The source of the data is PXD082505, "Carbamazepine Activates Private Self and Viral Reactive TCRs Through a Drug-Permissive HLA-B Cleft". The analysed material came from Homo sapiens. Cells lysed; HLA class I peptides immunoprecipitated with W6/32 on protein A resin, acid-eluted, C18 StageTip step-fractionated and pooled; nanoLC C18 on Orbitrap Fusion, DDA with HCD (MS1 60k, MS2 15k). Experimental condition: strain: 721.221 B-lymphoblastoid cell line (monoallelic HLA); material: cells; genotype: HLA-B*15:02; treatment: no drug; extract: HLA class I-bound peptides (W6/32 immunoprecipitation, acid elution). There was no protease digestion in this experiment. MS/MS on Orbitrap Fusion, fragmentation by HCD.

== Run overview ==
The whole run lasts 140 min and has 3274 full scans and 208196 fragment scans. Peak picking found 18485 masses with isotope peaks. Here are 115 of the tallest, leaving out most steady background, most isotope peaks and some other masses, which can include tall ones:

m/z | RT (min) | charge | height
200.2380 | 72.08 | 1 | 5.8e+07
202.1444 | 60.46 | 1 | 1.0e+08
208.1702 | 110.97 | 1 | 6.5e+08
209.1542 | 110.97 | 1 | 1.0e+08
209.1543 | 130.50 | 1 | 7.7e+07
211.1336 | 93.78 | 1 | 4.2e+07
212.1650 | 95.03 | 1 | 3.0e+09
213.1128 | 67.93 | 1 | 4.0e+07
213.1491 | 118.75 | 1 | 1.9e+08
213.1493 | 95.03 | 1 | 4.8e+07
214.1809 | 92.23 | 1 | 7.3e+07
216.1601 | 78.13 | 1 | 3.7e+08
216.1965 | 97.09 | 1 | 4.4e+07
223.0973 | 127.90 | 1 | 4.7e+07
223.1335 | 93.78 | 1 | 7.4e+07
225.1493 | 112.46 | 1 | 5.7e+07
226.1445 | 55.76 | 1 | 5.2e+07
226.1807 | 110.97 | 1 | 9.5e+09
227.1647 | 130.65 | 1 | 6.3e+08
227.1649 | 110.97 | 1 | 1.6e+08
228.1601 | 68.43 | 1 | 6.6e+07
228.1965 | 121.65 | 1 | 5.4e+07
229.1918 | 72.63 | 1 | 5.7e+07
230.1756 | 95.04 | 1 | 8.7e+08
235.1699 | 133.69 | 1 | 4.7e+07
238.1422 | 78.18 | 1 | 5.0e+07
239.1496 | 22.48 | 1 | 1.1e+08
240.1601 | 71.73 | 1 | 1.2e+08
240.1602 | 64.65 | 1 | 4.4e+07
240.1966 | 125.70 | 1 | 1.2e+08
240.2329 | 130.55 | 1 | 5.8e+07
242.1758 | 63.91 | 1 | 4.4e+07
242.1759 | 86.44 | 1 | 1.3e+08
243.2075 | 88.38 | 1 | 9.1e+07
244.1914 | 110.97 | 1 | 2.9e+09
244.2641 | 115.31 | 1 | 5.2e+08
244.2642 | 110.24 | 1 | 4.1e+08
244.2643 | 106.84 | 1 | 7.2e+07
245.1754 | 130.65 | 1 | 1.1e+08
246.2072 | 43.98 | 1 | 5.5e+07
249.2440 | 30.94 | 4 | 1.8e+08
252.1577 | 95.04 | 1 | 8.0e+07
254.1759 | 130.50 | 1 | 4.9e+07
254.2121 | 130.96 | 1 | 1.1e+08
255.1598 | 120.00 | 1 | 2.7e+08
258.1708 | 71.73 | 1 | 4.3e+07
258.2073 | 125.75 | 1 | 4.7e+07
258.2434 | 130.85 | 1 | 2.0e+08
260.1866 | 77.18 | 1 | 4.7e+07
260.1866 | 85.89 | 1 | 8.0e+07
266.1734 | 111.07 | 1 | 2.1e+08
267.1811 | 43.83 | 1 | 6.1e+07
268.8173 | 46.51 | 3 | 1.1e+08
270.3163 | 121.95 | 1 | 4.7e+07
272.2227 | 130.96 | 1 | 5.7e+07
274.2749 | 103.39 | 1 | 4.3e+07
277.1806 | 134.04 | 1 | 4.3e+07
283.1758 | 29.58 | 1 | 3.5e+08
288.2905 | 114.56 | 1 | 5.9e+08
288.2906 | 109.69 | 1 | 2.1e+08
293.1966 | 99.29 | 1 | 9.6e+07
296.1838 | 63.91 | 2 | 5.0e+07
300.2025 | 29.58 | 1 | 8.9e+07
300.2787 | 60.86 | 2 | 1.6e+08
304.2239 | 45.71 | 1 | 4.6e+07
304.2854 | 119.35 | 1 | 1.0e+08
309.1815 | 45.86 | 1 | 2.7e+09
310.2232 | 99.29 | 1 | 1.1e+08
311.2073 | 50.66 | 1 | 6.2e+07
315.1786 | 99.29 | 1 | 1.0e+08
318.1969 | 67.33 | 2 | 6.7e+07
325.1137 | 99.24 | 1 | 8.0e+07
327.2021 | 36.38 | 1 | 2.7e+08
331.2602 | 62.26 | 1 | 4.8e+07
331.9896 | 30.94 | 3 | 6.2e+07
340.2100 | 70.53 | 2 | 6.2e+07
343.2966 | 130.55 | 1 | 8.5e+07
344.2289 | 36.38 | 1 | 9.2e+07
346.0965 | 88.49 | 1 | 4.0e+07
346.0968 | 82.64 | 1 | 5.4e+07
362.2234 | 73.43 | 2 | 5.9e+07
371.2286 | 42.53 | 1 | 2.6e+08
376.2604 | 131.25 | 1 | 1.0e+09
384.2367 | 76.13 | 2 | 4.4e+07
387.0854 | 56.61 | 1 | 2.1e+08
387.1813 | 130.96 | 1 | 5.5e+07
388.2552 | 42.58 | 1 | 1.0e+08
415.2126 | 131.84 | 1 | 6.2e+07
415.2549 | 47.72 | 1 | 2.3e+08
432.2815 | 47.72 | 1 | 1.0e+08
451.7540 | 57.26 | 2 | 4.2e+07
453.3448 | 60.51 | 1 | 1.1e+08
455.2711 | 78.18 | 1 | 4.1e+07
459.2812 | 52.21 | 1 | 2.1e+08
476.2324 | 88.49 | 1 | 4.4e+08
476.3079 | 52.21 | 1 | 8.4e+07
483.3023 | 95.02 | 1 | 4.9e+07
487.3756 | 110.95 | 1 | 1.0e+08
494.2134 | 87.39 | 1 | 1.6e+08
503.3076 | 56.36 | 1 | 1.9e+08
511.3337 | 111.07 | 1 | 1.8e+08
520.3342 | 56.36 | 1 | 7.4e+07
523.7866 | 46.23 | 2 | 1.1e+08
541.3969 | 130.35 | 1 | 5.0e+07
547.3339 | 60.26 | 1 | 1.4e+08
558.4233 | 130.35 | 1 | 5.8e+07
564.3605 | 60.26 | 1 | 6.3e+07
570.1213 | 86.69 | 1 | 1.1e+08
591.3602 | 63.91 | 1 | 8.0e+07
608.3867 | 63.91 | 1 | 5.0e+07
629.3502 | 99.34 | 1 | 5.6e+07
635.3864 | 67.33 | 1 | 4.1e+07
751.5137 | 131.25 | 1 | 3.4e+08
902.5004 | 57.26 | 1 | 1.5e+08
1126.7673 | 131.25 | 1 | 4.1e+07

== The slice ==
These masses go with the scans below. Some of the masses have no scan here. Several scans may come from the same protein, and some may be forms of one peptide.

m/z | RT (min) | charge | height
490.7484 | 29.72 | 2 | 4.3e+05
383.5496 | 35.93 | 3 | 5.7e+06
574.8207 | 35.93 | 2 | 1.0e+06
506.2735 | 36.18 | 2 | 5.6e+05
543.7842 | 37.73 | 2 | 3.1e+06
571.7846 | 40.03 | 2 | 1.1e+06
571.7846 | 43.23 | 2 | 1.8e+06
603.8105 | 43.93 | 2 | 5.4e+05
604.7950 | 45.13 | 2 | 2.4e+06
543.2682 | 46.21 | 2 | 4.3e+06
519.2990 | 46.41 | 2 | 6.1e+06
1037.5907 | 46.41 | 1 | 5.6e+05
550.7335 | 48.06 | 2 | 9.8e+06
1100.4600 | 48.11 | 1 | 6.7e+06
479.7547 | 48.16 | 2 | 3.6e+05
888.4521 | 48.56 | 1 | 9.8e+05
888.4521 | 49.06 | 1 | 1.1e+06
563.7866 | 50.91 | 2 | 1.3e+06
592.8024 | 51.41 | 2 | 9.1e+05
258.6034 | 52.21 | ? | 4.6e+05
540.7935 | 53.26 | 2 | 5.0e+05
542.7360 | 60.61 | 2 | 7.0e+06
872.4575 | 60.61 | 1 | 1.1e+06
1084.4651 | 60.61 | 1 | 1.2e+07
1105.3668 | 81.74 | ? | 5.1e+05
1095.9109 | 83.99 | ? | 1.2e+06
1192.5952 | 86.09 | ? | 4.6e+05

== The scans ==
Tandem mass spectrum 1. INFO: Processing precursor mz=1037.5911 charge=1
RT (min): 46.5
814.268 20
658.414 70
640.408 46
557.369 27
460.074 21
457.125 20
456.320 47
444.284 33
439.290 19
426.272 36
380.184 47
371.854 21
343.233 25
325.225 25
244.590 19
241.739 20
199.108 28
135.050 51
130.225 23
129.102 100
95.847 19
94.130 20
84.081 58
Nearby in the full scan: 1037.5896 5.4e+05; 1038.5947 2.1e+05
Ion assignments: 380.184 (y3) | 343.233 (b3) | 456.320 (b4) | 557.369 (b5) | 658.414 (b6) | 439.290 (b4-NH3) | 640.408 (b6-H2O) | 444.284 (int KLTT) | 84.081 (immonium K-NH3)
Candidates:
#1 TLKLTTPTY 98%

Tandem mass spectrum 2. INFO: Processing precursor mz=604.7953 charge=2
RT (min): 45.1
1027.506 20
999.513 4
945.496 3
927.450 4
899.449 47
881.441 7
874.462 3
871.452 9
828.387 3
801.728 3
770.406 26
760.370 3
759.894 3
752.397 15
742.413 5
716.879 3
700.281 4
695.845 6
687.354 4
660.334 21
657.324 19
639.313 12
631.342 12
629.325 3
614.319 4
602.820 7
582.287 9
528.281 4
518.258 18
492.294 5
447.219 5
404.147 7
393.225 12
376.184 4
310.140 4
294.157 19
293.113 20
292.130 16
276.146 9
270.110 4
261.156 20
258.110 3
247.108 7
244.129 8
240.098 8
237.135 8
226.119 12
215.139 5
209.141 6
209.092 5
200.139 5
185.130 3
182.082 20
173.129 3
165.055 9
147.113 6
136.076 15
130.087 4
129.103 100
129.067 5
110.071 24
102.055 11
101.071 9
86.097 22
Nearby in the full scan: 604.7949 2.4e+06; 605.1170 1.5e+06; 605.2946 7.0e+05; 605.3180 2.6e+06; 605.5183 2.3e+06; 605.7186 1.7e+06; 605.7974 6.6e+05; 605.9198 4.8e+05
Ion assignments: 182.082 (y1) | 310.140 (y2) | 528.281 (b4) | 657.324 (b5) | 770.406 (b6) | 899.449 (b7) | 1027.506 (b8) | 292.130 (y2-H2O) | 293.113 (y2-NH3) | 639.313 (b5-H2O) | 752.397 (b6-H2O) | 881.441 (b7-H2O) | 102.055 (a1) | 215.139 (a2) | 629.325 (a5) | 742.413 (a6) | 871.452 (a7) | 999.513 (a8) | 86.097 (immonium L/I) | 101.071 (immonium Q) | 136.076 (immonium Y)
Candidates:
#1 EIREELEQY 99%

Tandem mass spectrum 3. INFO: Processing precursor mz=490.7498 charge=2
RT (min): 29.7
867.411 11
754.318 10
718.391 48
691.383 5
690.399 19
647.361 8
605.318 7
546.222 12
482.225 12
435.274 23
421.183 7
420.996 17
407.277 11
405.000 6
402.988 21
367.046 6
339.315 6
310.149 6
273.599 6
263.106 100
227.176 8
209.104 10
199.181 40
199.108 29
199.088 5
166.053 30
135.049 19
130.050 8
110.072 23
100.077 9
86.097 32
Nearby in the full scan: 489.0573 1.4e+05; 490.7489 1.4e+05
Ion assignments: 166.053 (y1) | 263.106 (y2) | 546.222 (y5) | 754.318 (y7) | 867.411 (y8) | 227.176 (b2) | 435.274 (b4) | 647.361 (b6) | 718.391 (b7) | 199.108 (y2-CH4SO) | 199.181 (a2) | 407.277 (a4) | 690.399 (a7) | 482.225 (prec-NH3++) | 209.104 (int AH) | 421.183 (int AHPD) | 86.097 (immonium L/I) | 110.072 (immonium H)
Candidates:
#1 LLAHPDAPM(ox) 99%

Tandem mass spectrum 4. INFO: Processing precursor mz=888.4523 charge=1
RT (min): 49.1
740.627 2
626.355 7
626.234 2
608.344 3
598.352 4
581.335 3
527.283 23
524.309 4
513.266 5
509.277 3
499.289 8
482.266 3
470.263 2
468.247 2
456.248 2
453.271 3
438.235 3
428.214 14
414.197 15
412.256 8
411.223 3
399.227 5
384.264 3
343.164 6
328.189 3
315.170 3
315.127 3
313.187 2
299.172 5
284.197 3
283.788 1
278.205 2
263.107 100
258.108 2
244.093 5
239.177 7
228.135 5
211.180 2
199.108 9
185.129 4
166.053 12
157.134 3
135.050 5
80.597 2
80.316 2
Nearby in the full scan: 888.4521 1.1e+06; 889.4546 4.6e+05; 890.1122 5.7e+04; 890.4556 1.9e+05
Ion assignments: 166.053 (y1) | 263.107 (y2) | 185.129 (b2) | 284.197 (b3) | 399.227 (b4) | 470.263 (b5) | 527.283 (b6) | 626.355 (b7) | 199.108 (y2-CH4SO) | 509.277 (b6-H2O) | 608.344 (b7-H2O) | 157.134 (a2) | 499.289 (a6) | 228.135 (int AGV) | 244.093 (int DAG) | 328.189 (int LVD) | 343.164 (int VDAG)
Candidates:
#1 ALVDAGVPM(ox) 99%

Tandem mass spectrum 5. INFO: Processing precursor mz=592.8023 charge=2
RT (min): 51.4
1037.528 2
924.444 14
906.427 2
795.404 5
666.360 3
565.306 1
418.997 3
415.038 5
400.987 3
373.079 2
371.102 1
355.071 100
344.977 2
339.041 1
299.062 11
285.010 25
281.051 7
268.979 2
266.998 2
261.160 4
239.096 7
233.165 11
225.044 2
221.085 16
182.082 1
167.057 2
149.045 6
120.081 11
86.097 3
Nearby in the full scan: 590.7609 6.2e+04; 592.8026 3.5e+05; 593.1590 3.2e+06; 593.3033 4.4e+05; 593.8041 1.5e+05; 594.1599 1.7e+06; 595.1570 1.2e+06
Ion assignments: 182.082 (y1) | 565.306 (y4) | 666.360 (y5) | 795.404 (y6) | 924.444 (y7) | 1037.528 (y8) | 261.160 (b2) | 906.427 (y7-H2O) | 233.165 (a2) | 86.097 (immonium L/I) | 120.081 (immonium F)
Candidates:
#1 FLEETNRLY 99%

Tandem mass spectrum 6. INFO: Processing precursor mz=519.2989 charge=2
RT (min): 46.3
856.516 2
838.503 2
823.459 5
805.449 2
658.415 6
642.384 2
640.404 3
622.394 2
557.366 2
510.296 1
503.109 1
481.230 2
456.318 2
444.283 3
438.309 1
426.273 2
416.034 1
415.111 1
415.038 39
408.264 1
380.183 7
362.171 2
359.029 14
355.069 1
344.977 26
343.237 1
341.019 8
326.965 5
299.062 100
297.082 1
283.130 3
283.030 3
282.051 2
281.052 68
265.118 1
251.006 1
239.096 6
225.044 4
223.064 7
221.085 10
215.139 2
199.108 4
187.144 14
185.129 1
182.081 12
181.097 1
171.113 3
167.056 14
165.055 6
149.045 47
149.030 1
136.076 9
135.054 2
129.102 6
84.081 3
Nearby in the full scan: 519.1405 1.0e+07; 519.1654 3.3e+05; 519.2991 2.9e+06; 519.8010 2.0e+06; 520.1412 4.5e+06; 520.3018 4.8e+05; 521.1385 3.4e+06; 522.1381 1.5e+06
Same neutral mass as scan 1, in a different charge state and at about the same time. The peaks in common include that scan's b3, b4, b5, b6 and y3.
Ion assignments: 182.081 (y1) | 283.130 (y2) | 380.183 (y3) | 481.230 (y4) | 823.459 (y7) | 215.139 (b2) | 343.237 (b3) | 456.318 (b4) | 557.366 (b5) | 658.415 (b6) | 856.516 (b8) | 265.118 (y2-H2O) | 362.171 (y3-H2O) | 805.449 (y7-H2O) | 438.309 (b4-H2O) | 640.404 (b6-H2O) | 838.503 (b8-H2O) | 187.144 (a2) | 510.296 (prec-H2O++) | 84.081 (immonium K-NH3) | 136.076 (immonium Y)
Candidates:
#1 TLKLTTPTY 99%

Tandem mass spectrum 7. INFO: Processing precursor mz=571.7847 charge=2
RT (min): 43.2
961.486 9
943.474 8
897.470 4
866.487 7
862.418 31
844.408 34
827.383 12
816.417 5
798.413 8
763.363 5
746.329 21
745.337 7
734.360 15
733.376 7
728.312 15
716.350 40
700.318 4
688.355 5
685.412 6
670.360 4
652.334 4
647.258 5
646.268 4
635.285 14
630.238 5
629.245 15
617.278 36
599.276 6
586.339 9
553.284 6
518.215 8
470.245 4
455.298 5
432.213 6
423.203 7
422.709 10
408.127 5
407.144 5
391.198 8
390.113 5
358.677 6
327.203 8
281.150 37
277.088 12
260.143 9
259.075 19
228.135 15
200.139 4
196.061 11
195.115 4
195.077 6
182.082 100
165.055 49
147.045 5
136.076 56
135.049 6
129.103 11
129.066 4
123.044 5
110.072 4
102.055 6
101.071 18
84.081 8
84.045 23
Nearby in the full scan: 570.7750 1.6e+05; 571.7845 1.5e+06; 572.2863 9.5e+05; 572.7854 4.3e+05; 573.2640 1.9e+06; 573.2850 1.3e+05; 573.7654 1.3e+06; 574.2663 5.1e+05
Ion assignments: 182.082 (y1) | 281.150 (y2) | 866.487 (y7) | 277.088 (b2) | 408.127 (b3) | 635.285 (b5) | 734.360 (b6) | 862.418 (b7) | 961.486 (b8) | 391.198 (y3-H2O) | 259.075 (b2-H2O) | 390.113 (b3-H2O) | 518.215 (b4-H2O) | 617.278 (b5-H2O) | 670.360 (b6-CH4SO) | 716.350 (b6-H2O) | 358.677 (b6-H2O++) | 844.408 (b7-H2O) | 422.709 (b7-H2O++) | 423.203 (b7-NH3++) | 943.474 (b8-H2O) | 102.055 (a1) | 200.139 (int VQ-CO) | 228.135 (int VQ) | 260.143 (int MK) | 327.203 (int VVQ) | 455.298 (int KVVQ) | 84.045 (immonium E-H2O) | 84.081 (immonium K-NH3) | 101.071 (immonium Q) | 136.076 (immonium Y)
Candidates:
#1 EM(ox)MKVVQVY 99%

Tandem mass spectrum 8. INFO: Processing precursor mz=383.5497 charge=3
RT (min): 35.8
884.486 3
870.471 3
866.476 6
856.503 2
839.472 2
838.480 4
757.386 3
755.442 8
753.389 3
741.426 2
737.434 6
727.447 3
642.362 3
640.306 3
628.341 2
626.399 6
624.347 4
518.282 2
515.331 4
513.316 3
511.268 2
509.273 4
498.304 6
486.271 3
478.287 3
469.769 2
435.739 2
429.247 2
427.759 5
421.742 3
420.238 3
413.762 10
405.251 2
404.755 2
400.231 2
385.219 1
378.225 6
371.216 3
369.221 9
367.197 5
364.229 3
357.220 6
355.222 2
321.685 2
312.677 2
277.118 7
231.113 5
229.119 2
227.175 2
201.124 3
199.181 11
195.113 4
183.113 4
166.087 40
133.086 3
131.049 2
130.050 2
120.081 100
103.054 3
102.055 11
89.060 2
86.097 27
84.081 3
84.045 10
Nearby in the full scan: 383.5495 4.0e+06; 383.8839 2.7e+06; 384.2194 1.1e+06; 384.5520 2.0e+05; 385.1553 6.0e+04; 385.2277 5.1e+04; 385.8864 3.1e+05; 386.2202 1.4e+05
Ion assignments: 166.087 (y1) | 518.282 (y8++) | 227.175 (b2) | 498.304 (b4) | 626.399 (b5) | 755.442 (b6) | 378.225 (b6++) | 427.759 (b7++) | 277.118 (y2-H2O) | 509.273 (y8-H2O++) | 737.434 (b6-H2O) | 369.221 (b6-H2O++) | 199.181 (a2) | 727.447 (a6) | 201.124 (int EV-CO) | 229.119 (int EV) | 385.219 (int IRD) | 400.231 (int RDK) | 513.316 (int IRDK) | 84.045 (immonium E-H2O) | 84.081 (immonium K-NH3) | 86.097 (immonium L/I) | 102.055 (immonium E) | 120.081 (immonium F)
Candidates:
#1 LIRDKEVEF 99%

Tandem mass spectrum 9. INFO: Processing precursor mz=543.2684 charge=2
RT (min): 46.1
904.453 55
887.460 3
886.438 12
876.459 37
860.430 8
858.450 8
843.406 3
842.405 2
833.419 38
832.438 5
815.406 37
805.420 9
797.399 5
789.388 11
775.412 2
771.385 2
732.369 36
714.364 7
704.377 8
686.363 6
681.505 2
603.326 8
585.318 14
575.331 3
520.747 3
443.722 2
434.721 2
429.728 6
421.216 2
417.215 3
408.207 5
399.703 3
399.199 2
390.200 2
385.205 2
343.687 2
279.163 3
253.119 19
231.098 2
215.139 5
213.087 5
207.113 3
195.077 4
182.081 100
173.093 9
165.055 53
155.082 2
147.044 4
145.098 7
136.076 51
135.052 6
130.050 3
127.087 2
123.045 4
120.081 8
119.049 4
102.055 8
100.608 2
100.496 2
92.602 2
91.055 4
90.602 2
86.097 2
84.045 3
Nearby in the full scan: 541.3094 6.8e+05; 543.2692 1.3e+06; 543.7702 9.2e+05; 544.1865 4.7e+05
Ion assignments: 182.081 (y1) | 253.119 (y2) | 843.406 (y7) | 603.326 (b5) | 732.369 (b6) | 833.419 (b7) | 417.215 (b7++) | 904.453 (b8) | 585.318 (b5-H2O) | 714.364 (b6-H2O) | 815.406 (b7-H2O) | 408.207 (b7-H2O++) | 886.438 (b8-H2O) | 443.722 (b8-H2O++) | 102.055 (a1) | 215.139 (a2) | 575.331 (a5) | 704.377 (a6) | 805.420 (a7) | 876.459 (a8) | 145.098 (int TA-CO) | 155.082 (int TA-H2O) | 173.093 (int TA) | 213.087 (int ET-H2O) | 231.098 (int ET) | 84.045 (immonium E-H2O) | 86.097 (immonium L/I) | 120.081 (immonium F) | 136.076 (immonium Y)
Candidates:
#1 EIRGFETAY 99%

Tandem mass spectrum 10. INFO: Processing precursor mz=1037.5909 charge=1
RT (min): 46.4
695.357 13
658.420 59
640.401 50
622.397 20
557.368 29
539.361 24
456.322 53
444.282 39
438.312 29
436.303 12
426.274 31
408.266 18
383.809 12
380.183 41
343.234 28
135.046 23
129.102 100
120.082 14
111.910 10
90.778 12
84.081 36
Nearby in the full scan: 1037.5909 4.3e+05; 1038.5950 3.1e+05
Same precursor as scan 1 and at about the same time. Recurring here: that scan's b3, b4, b5, b6 and y3.
Ion assignments: 380.183 (y3) | 695.357 (y6) | 343.234 (b3) | 456.322 (b4) | 557.368 (b5) | 658.420 (b6) | 438.312 (b4-H2O) | 539.361 (b5-H2O) | 640.401 (b6-H2O) | 444.282 (int KLTT) | 84.081 (immonium K-NH3)
Candidates:
#1 TLKLTTPTY 98%

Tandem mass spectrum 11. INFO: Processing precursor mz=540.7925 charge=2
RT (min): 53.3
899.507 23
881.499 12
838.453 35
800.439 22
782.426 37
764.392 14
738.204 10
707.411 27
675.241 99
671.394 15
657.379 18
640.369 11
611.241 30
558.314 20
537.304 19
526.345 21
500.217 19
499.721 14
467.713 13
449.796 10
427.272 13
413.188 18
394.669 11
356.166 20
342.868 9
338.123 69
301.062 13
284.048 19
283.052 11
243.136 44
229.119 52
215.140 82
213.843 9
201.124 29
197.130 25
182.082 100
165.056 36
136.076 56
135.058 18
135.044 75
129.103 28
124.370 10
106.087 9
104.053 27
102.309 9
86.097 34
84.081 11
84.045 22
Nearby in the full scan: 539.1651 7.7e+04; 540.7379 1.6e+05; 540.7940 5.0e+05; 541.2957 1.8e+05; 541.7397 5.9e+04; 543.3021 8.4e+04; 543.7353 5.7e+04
Ion assignments: 182.082 (y1) | 537.304 (y4) | 707.411 (y6) | 838.453 (y7) | 243.136 (b2) | 800.439 (b7) | 899.507 (b8) | 356.166 (b3-H2O) | 413.188 (b4-H2O) | 782.426 (b7-H2O) | 881.499 (b8-H2O) | 215.140 (a2) | 427.272 (int GLKQ) | 84.045 (immonium E-H2O) | 84.081 (immonium K-NH3) | 86.097 (immonium L/I) | 104.053 (immonium M) | 136.076 (immonium Y)
Candidates:
#1 ELMGLKQVY 99%

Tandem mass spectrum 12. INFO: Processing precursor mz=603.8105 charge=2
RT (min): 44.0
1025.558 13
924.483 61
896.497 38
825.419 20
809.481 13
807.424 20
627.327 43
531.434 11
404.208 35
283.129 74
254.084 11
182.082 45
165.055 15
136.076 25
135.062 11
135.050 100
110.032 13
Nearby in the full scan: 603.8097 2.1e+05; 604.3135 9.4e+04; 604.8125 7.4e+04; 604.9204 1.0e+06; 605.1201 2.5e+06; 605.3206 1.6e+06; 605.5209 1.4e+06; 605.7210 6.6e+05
Ion assignments: 182.082 (y1) | 283.129 (y2) | 807.424 (y7) | 627.327 (b5) | 825.419 (b7) | 924.483 (b8) | 1025.558 (b9) | 404.208 (b7-H2O++) | 896.497 (a8) | 136.076 (immonium Y)
Candidates:
#1 DQRLNPTVTY 99%

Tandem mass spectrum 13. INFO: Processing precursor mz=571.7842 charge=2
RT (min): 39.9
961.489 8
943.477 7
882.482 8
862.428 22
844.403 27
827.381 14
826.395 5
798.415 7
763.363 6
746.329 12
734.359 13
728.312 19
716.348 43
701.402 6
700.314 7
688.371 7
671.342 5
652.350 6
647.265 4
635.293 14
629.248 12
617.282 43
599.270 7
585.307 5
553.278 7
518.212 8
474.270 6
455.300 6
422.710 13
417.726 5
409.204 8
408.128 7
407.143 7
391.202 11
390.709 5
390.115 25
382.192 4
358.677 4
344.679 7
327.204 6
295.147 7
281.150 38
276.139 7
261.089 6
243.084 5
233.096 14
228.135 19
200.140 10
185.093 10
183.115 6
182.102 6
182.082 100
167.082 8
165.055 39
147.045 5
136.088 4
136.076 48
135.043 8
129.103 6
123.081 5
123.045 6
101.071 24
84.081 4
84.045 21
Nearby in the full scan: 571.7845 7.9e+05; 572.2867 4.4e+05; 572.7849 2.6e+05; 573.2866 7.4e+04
Same precursor as scan 7, but 3 min earlier. A modification may sit on another residue here, which would move the fragments between the two sites. The peaks in common include scan 7's b3, b5, b6, b7, b8, y1 and y2.
Ion assignments: 182.082 (y1) | 281.150 (y2) | 409.204 (y3) | 882.482 (y7) | 261.089 (b2) | 408.128 (b3) | 635.293 (b5) | 734.359 (b6) | 862.428 (b7) | 961.489 (b8) | 391.202 (y3-H2O) | 243.084 (b2-H2O) | 390.115 (b3-H2O) | 518.212 (b4-H2O) | 617.282 (b5-H2O) | 716.348 (b6-H2O) | 358.677 (b6-H2O++) | 798.415 (b7-CH4SO) | 844.403 (b7-H2O) | 422.710 (b7-H2O++) | 943.477 (b8-H2O) | 233.096 (a2) | 200.140 (int VQ-CO) | 228.135 (int VQ) | 276.139 (int M(ox)K) | 327.204 (int VVQ) | 455.300 (int KVVQ) | 84.045 (immonium E-H2O) | 84.081 (immonium K-NH3) | 101.071 (immonium Q) | 136.076 (immonium Y)
Candidates:
#1 EMM(ox)KVVQVY 99%

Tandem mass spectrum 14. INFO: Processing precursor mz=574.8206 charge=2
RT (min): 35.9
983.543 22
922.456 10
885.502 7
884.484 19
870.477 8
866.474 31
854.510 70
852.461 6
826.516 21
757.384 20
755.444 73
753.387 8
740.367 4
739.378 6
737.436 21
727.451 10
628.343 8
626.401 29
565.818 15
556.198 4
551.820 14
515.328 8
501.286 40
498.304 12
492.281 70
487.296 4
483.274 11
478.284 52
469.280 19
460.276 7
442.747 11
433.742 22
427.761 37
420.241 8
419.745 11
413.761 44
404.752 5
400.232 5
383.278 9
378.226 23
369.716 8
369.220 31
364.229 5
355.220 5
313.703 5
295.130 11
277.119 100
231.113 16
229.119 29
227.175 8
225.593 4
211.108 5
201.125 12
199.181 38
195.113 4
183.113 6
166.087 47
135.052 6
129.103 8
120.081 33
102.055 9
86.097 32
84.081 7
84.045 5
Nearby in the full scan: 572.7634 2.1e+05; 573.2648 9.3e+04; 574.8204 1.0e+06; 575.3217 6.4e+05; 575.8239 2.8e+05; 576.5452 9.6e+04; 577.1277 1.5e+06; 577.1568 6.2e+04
The same neutral mass as scan 8, at another charge and at about the same time. Shared peaks include scan 8's b2, b4, b5, b6, b6++, b7++ and y1.
Ion assignments: 166.087 (y1) | 295.130 (y2) | 922.456 (y7) | 227.175 (b2) | 383.278 (b3) | 498.304 (b4) | 626.401 (b5) | 313.703 (b5++) | 755.444 (b6) | 378.226 (b6++) | 854.510 (b7) | 427.761 (b7++) | 492.281 (b8++) | 277.119 (y2-H2O) | 737.436 (b6-H2O) | 369.220 (b6-H2O++) | 483.274 (b8-H2O++) | 199.181 (a2) | 727.451 (a6) | 826.516 (a7) | 565.818 (prec-H2O++) | 201.125 (int EV-CO) | 211.108 (int EV-H2O) | 229.119 (int EV) | 400.232 (int RDK) | 84.045 (immonium E-H2O) | 84.081 (immonium K-NH3) | 86.097 (immonium L/I) | 102.055 (immonium E) | 120.081 (immonium F)
Candidates:
#1 LIRDKEVEF 99%

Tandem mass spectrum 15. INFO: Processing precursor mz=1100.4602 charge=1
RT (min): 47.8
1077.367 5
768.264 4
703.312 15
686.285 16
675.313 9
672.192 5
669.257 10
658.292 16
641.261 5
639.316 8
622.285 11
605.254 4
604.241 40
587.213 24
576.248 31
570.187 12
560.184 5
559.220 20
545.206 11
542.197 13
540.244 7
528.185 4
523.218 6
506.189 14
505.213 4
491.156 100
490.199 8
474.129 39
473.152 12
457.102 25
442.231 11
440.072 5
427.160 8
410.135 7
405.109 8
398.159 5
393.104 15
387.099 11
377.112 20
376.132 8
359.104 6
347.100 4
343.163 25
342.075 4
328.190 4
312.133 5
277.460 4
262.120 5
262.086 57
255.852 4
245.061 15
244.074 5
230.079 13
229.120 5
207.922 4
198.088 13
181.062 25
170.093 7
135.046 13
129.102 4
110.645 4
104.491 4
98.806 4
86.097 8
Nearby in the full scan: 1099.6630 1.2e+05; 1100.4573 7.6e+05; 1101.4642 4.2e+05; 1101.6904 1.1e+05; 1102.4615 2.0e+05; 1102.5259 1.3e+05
Ion assignments: 398.159 (y3) | 262.086 (b2) | 376.132 (b3) | 491.156 (b4) | 604.241 (b5) | 703.312 (b6) | 198.088 (b2-CH4SO) | 312.133 (b3-CH4SO) | 427.160 (b4-CH4SO) | 473.152 (b4-H2O) | 474.129 (b4-NH3) | 540.244 (b5-CH4SO) | 587.213 (b5-NH3) | 639.316 (b6-CH4SO) | 686.285 (b6-NH3) | 576.248 (a5) | 675.313 (a6) | 328.190 (int DLV) | 343.163 (int NDL) | 377.112 (int M(ox)ND) | 442.231 (int NDLV) | 490.199 (int M(ox)NDL) | 86.097 (immonium L/I)
Candidates:
#1 NM(ox)NDLVSEY 99%

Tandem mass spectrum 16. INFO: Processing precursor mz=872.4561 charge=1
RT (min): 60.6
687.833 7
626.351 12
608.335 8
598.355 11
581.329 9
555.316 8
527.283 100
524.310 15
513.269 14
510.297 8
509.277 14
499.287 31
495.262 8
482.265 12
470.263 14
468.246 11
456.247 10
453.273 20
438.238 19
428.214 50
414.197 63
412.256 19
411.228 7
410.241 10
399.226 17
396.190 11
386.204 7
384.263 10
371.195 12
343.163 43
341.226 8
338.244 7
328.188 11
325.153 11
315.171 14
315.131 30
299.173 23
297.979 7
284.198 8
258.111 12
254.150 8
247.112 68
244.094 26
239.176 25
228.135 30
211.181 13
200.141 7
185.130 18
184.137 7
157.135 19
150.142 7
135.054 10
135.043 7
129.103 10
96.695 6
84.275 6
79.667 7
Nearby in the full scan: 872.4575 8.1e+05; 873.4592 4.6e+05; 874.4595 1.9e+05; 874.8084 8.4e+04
Relative to scan 4, the neutral mass is about 16.00 Da lighter. The peaks in common include that scan's b2, b3, b4, b5, b6 and b7. Shifted by that mass: that scan's y2 to 247.112.
Ion assignments: 247.112 (y2) | 185.130 (b2) | 284.198 (b3) | 399.226 (b4) | 470.263 (b5) | 527.283 (b6) | 626.351 (b7) | 509.277 (b6-H2O) | 608.335 (b7-H2O) | 157.135 (a2) | 499.287 (a6) | 598.355 (a7) | 228.135 (int AGV) | 244.094 (int DAG) | 254.150 (int GVP) | 328.188 (int LVD) | 343.163 (int VDAG)
Candidates:
#1 ALVDAGVPM 99%

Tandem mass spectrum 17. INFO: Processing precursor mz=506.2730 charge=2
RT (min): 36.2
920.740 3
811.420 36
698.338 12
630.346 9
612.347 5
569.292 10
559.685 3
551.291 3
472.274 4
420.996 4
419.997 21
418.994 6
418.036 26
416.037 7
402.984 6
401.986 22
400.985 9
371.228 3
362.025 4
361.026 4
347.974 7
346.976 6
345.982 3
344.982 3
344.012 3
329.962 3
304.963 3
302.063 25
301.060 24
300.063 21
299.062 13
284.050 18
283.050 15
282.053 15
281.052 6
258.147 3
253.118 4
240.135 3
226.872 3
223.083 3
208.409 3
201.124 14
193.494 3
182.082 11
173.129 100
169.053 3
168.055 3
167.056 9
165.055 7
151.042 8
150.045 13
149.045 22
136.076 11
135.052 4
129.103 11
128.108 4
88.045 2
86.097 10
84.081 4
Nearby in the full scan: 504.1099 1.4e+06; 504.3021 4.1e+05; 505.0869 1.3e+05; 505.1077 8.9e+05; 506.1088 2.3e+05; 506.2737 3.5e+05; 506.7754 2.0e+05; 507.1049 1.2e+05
Ion assignments: 182.082 (y1) | 253.118 (y2) | 569.292 (y5) | 698.338 (y6) | 811.420 (y7) | 201.124 (b2) | 173.129 (a2) | 371.228 (int LEK) | 84.081 (immonium K-NH3) | 86.097 (immonium L/I) | 136.076 (immonium Y)
Candidates:
#1 SILEKTSAY 99%

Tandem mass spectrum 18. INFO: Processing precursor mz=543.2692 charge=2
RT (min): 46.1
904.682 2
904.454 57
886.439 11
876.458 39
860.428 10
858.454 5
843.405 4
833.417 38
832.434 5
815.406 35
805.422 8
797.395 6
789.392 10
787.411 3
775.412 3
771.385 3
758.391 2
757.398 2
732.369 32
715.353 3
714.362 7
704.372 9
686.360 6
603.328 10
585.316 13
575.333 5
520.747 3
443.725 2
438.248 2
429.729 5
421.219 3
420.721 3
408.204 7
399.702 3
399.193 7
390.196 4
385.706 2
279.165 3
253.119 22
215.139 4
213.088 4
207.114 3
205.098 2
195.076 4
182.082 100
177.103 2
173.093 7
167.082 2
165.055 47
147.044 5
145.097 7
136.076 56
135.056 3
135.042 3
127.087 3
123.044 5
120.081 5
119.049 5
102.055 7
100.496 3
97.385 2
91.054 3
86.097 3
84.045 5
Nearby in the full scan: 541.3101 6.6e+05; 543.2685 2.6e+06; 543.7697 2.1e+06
Same precursor as scan 9 and at about the same time. Recurring here: scan 9's b5, b6, b7, b8, y1, y2 and y7.
Ion assignments: 182.082 (y1) | 253.119 (y2) | 843.405 (y7) | 603.328 (b5) | 732.369 (b6) | 833.417 (b7) | 904.454 (b8) | 438.248 (b4-H2O) | 585.316 (b5-H2O) | 714.362 (b6-H2O) | 815.406 (b7-H2O) | 408.204 (b7-H2O++) | 886.439 (b8-H2O) | 443.725 (b8-H2O++) | 102.055 (a1) | 215.139 (a2) | 575.333 (a5) | 704.372 (a6) | 805.422 (a7) | 876.458 (a8) | 145.097 (int TA-CO) | 173.093 (int TA) | 177.103 (int GF-CO) | 205.098 (int GF) | 84.045 (immonium E-H2O) | 86.097 (immonium L/I) | 120.081 (immonium F) | 136.076 (immonium Y)
Candidates:
#1 EIRGFETAY 99%

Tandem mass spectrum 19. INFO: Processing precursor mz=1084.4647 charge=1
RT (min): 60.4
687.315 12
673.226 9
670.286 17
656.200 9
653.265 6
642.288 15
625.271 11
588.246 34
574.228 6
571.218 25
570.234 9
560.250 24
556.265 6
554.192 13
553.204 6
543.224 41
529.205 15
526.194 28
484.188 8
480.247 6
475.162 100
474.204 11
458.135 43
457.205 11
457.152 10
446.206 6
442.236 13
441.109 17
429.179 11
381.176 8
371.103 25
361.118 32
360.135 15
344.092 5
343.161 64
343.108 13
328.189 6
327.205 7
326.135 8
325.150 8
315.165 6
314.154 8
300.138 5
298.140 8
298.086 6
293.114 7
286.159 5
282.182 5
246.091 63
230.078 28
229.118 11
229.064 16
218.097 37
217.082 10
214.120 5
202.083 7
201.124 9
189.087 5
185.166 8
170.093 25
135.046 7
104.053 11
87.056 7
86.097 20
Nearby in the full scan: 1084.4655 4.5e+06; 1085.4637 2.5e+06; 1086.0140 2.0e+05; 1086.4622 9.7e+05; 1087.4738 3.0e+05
Relative to scan 15, this peptide measures about 16.00 Da lighter. Shifted by that mass: scan 15's b2 to 246.091, b3 to 360.135, b4 to 475.162, b5 to 588.246, b6 to 687.315.
Ion assignments: 246.091 (b2) | 360.135 (b3) | 475.162 (b4) | 588.246 (b5) | 687.315 (b6) | 293.114 (y2-H2O) | 457.152 (b4-H2O) | 458.135 (b4-NH3) | 570.234 (b5-H2O) | 571.218 (b5-NH3) | 670.286 (b6-NH3) | 87.056 (a1) | 218.097 (a2) | 560.250 (a5) | 328.189 (int DLV) | 343.161 (int NDL) | 361.118 (int MND) | 474.204 (int MNDL) | 86.097 (immonium L/I) | 104.053 (immonium M)
Candidates:
#1 NMNDLVSEY 98%

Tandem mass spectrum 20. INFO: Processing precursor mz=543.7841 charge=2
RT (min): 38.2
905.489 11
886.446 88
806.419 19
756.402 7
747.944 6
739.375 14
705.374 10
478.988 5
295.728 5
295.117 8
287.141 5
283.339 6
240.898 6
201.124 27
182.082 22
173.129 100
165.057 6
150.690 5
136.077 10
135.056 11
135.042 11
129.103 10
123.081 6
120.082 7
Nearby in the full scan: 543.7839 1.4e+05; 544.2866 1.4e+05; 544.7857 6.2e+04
Ion assignments: 182.082 (y1) | 739.375 (y6) | 886.446 (y7) | 201.124 (b2) | 806.419 (b7) | 905.489 (b8) | 173.129 (a2) | 120.082 (immonium F) | 136.077 (immonium Y)
Candidates:
#1 TVFSRSQVY 98%

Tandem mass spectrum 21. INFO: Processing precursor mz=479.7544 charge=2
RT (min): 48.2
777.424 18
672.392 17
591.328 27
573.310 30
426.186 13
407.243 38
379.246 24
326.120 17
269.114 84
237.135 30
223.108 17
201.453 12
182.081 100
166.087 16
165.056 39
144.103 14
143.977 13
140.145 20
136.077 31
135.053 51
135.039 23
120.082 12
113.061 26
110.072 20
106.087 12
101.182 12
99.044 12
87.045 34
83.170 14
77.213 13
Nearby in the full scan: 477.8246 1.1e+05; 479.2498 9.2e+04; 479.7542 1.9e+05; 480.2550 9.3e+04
Ion assignments: 182.081 (y1) | 269.114 (y2) | 237.135 (b2) | 407.243 (b4) | 591.328 (b6) | 777.424 (b8) | 573.310 (b6-H2O) | 672.392 (b7-H2O) | 379.246 (a4) | 110.072 (immonium H) | 136.077 (immonium Y)
Candidates:
#1 HVGLPSVSY 99%

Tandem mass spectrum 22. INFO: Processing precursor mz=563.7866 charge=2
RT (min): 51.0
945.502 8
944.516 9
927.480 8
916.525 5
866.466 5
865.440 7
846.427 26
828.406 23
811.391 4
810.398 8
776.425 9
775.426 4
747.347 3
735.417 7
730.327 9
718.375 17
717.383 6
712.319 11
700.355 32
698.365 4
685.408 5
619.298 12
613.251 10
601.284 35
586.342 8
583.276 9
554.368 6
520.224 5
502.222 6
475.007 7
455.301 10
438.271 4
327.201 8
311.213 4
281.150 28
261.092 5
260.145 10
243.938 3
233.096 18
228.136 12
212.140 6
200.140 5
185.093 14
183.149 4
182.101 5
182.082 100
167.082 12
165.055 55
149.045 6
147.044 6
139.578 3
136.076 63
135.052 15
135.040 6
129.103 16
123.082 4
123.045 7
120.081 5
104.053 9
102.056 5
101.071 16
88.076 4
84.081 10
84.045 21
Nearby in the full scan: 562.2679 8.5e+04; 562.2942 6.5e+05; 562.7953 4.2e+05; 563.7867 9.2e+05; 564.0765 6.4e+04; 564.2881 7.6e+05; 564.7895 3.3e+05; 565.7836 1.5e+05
Compared with scan 13, this peptide measures about 16.00 Da lighter. The peaks in common include that scan's b2, y1 and y2. Shifted by that mass: that scan's b5 to 619.298, b6 to 718.375, b7 to 846.427, b8 to 945.502.
Ion assignments: 182.082 (y1) | 281.150 (y2) | 866.466 (y7) | 261.092 (b2) | 520.224 (b4) | 619.298 (b5) | 718.375 (b6) | 846.427 (b7) | 945.502 (b8) | 502.222 (b4-H2O) | 601.284 (b5-H2O) | 700.355 (b6-H2O) | 828.406 (b7-H2O) | 927.480 (b8-H2O) | 102.056 (a1) | 233.096 (a2) | 200.140 (int VQ-CO) | 228.136 (int VQ) | 260.145 (int MK) | 455.301 (int KVVQ) | 84.045 (immonium E-H2O) | 84.081 (immonium K-NH3) | 101.071 (immonium Q) | 104.053 (immonium M) | 136.076 (immonium Y)
Candidates:
#1 EMMKVVQVY 99%

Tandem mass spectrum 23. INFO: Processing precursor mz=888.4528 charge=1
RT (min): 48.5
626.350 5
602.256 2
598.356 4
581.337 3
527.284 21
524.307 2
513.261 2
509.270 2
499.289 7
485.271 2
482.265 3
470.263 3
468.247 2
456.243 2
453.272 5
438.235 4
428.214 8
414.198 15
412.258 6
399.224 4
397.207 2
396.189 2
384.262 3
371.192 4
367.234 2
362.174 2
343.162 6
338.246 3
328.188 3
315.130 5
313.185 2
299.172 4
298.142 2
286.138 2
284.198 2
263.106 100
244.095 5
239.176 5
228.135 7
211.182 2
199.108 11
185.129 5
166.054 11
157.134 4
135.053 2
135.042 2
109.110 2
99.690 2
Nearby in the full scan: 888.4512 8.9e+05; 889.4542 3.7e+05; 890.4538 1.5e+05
The same precursor as scan 4. The peaks in common include that scan's b2, b3, b4, b5, b6, b7, y1 and y2.
Ion assignments: 166.054 (y1) | 263.106 (y2) | 362.174 (y3) | 185.129 (b2) | 284.198 (b3) | 399.224 (b4) | 470.263 (b5) | 527.284 (b6) | 626.350 (b7) | 199.108 (y2-CH4SO) | 509.270 (b6-H2O) | 157.134 (a2) | 499.289 (a6) | 598.356 (a7) | 228.135 (int AGV) | 244.095 (int DAG) | 328.188 (int LVD) | 343.162 (int VDAG)
Candidates:
#1 ALVDAGVPM(ox) 99%

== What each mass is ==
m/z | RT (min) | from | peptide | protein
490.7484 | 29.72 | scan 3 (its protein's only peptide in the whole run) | LLAHPDAPM(ox) | MORF4L2 (rests on one peptide)
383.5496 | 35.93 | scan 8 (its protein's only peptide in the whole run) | LIRDKEVEF | YLPM1 (rests on one peptide)
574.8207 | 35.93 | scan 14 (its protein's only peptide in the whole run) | LIRDKEVEF | YLPM1 (rests on one peptide)
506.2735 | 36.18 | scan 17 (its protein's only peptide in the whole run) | SILEKTSAY | RNF213 (rests on one peptide)
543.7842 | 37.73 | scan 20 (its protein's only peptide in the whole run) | TVFSRSQVY | HMX2 (rests on one peptide)
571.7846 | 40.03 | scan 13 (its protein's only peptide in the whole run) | EMM(ox)KVVQVY | TRIM33 (rests on one peptide)
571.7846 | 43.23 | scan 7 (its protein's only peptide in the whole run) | EM(ox)MKVVQVY | TRIM33 (rests on one peptide)
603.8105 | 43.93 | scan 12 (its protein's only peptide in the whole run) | DQRLNPTVTY | ICAM1 (rests on one peptide)
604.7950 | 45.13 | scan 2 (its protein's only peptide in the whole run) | EIREELEQY | POLR1A (rests on one peptide)
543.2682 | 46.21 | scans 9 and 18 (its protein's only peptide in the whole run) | EIRGFETAY | GALNT7 (rests on one peptide)
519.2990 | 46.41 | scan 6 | TLKLTTPTY | TUBB4A (or a close relative)
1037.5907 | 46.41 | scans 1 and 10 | TLKLTTPTY | TUBB4A (or a close relative)
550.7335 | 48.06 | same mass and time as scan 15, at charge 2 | NM(ox)NDLVSEY | TUBB4A (or a close relative)
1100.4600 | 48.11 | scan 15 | NM(ox)NDLVSEY | TUBB4A (or a close relative)
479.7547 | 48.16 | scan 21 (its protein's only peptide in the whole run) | HVGLPSVSY | PAOX (rests on one peptide)
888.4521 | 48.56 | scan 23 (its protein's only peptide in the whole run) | ALVDAGVPM(ox) | EXOSC5 (rests on one peptide)
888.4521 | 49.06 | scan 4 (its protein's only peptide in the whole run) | ALVDAGVPM(ox) | EXOSC5 (rests on one peptide)
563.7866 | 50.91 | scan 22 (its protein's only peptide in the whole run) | EMMKVVQVY | TRIM33 (rests on one peptide)
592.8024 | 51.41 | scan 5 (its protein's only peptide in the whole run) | FLEETNRLY | CUL4B (rests on one peptide)
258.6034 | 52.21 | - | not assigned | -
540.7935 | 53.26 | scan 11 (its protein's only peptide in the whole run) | ELMGLKQVY | NRM (rests on one peptide)
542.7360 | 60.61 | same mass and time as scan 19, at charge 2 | NMNDLVSEY | TUBB4A (or a close relative)
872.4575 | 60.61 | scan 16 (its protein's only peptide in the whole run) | ALVDAGVPM | EXOSC5 (rests on one peptide)
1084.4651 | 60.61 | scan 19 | NMNDLVSEY | TUBB4A (or a close relative)
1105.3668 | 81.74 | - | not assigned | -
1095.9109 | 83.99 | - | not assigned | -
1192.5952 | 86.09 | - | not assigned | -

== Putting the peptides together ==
- Scans 1, 6, 10, 15 and 19: 2 peptides of Tubulin beta-4A chain (TUBB4A, P04350). These scans cover residues 214-222 and 414-422 of its 444 residues. Each could also come from a close relative.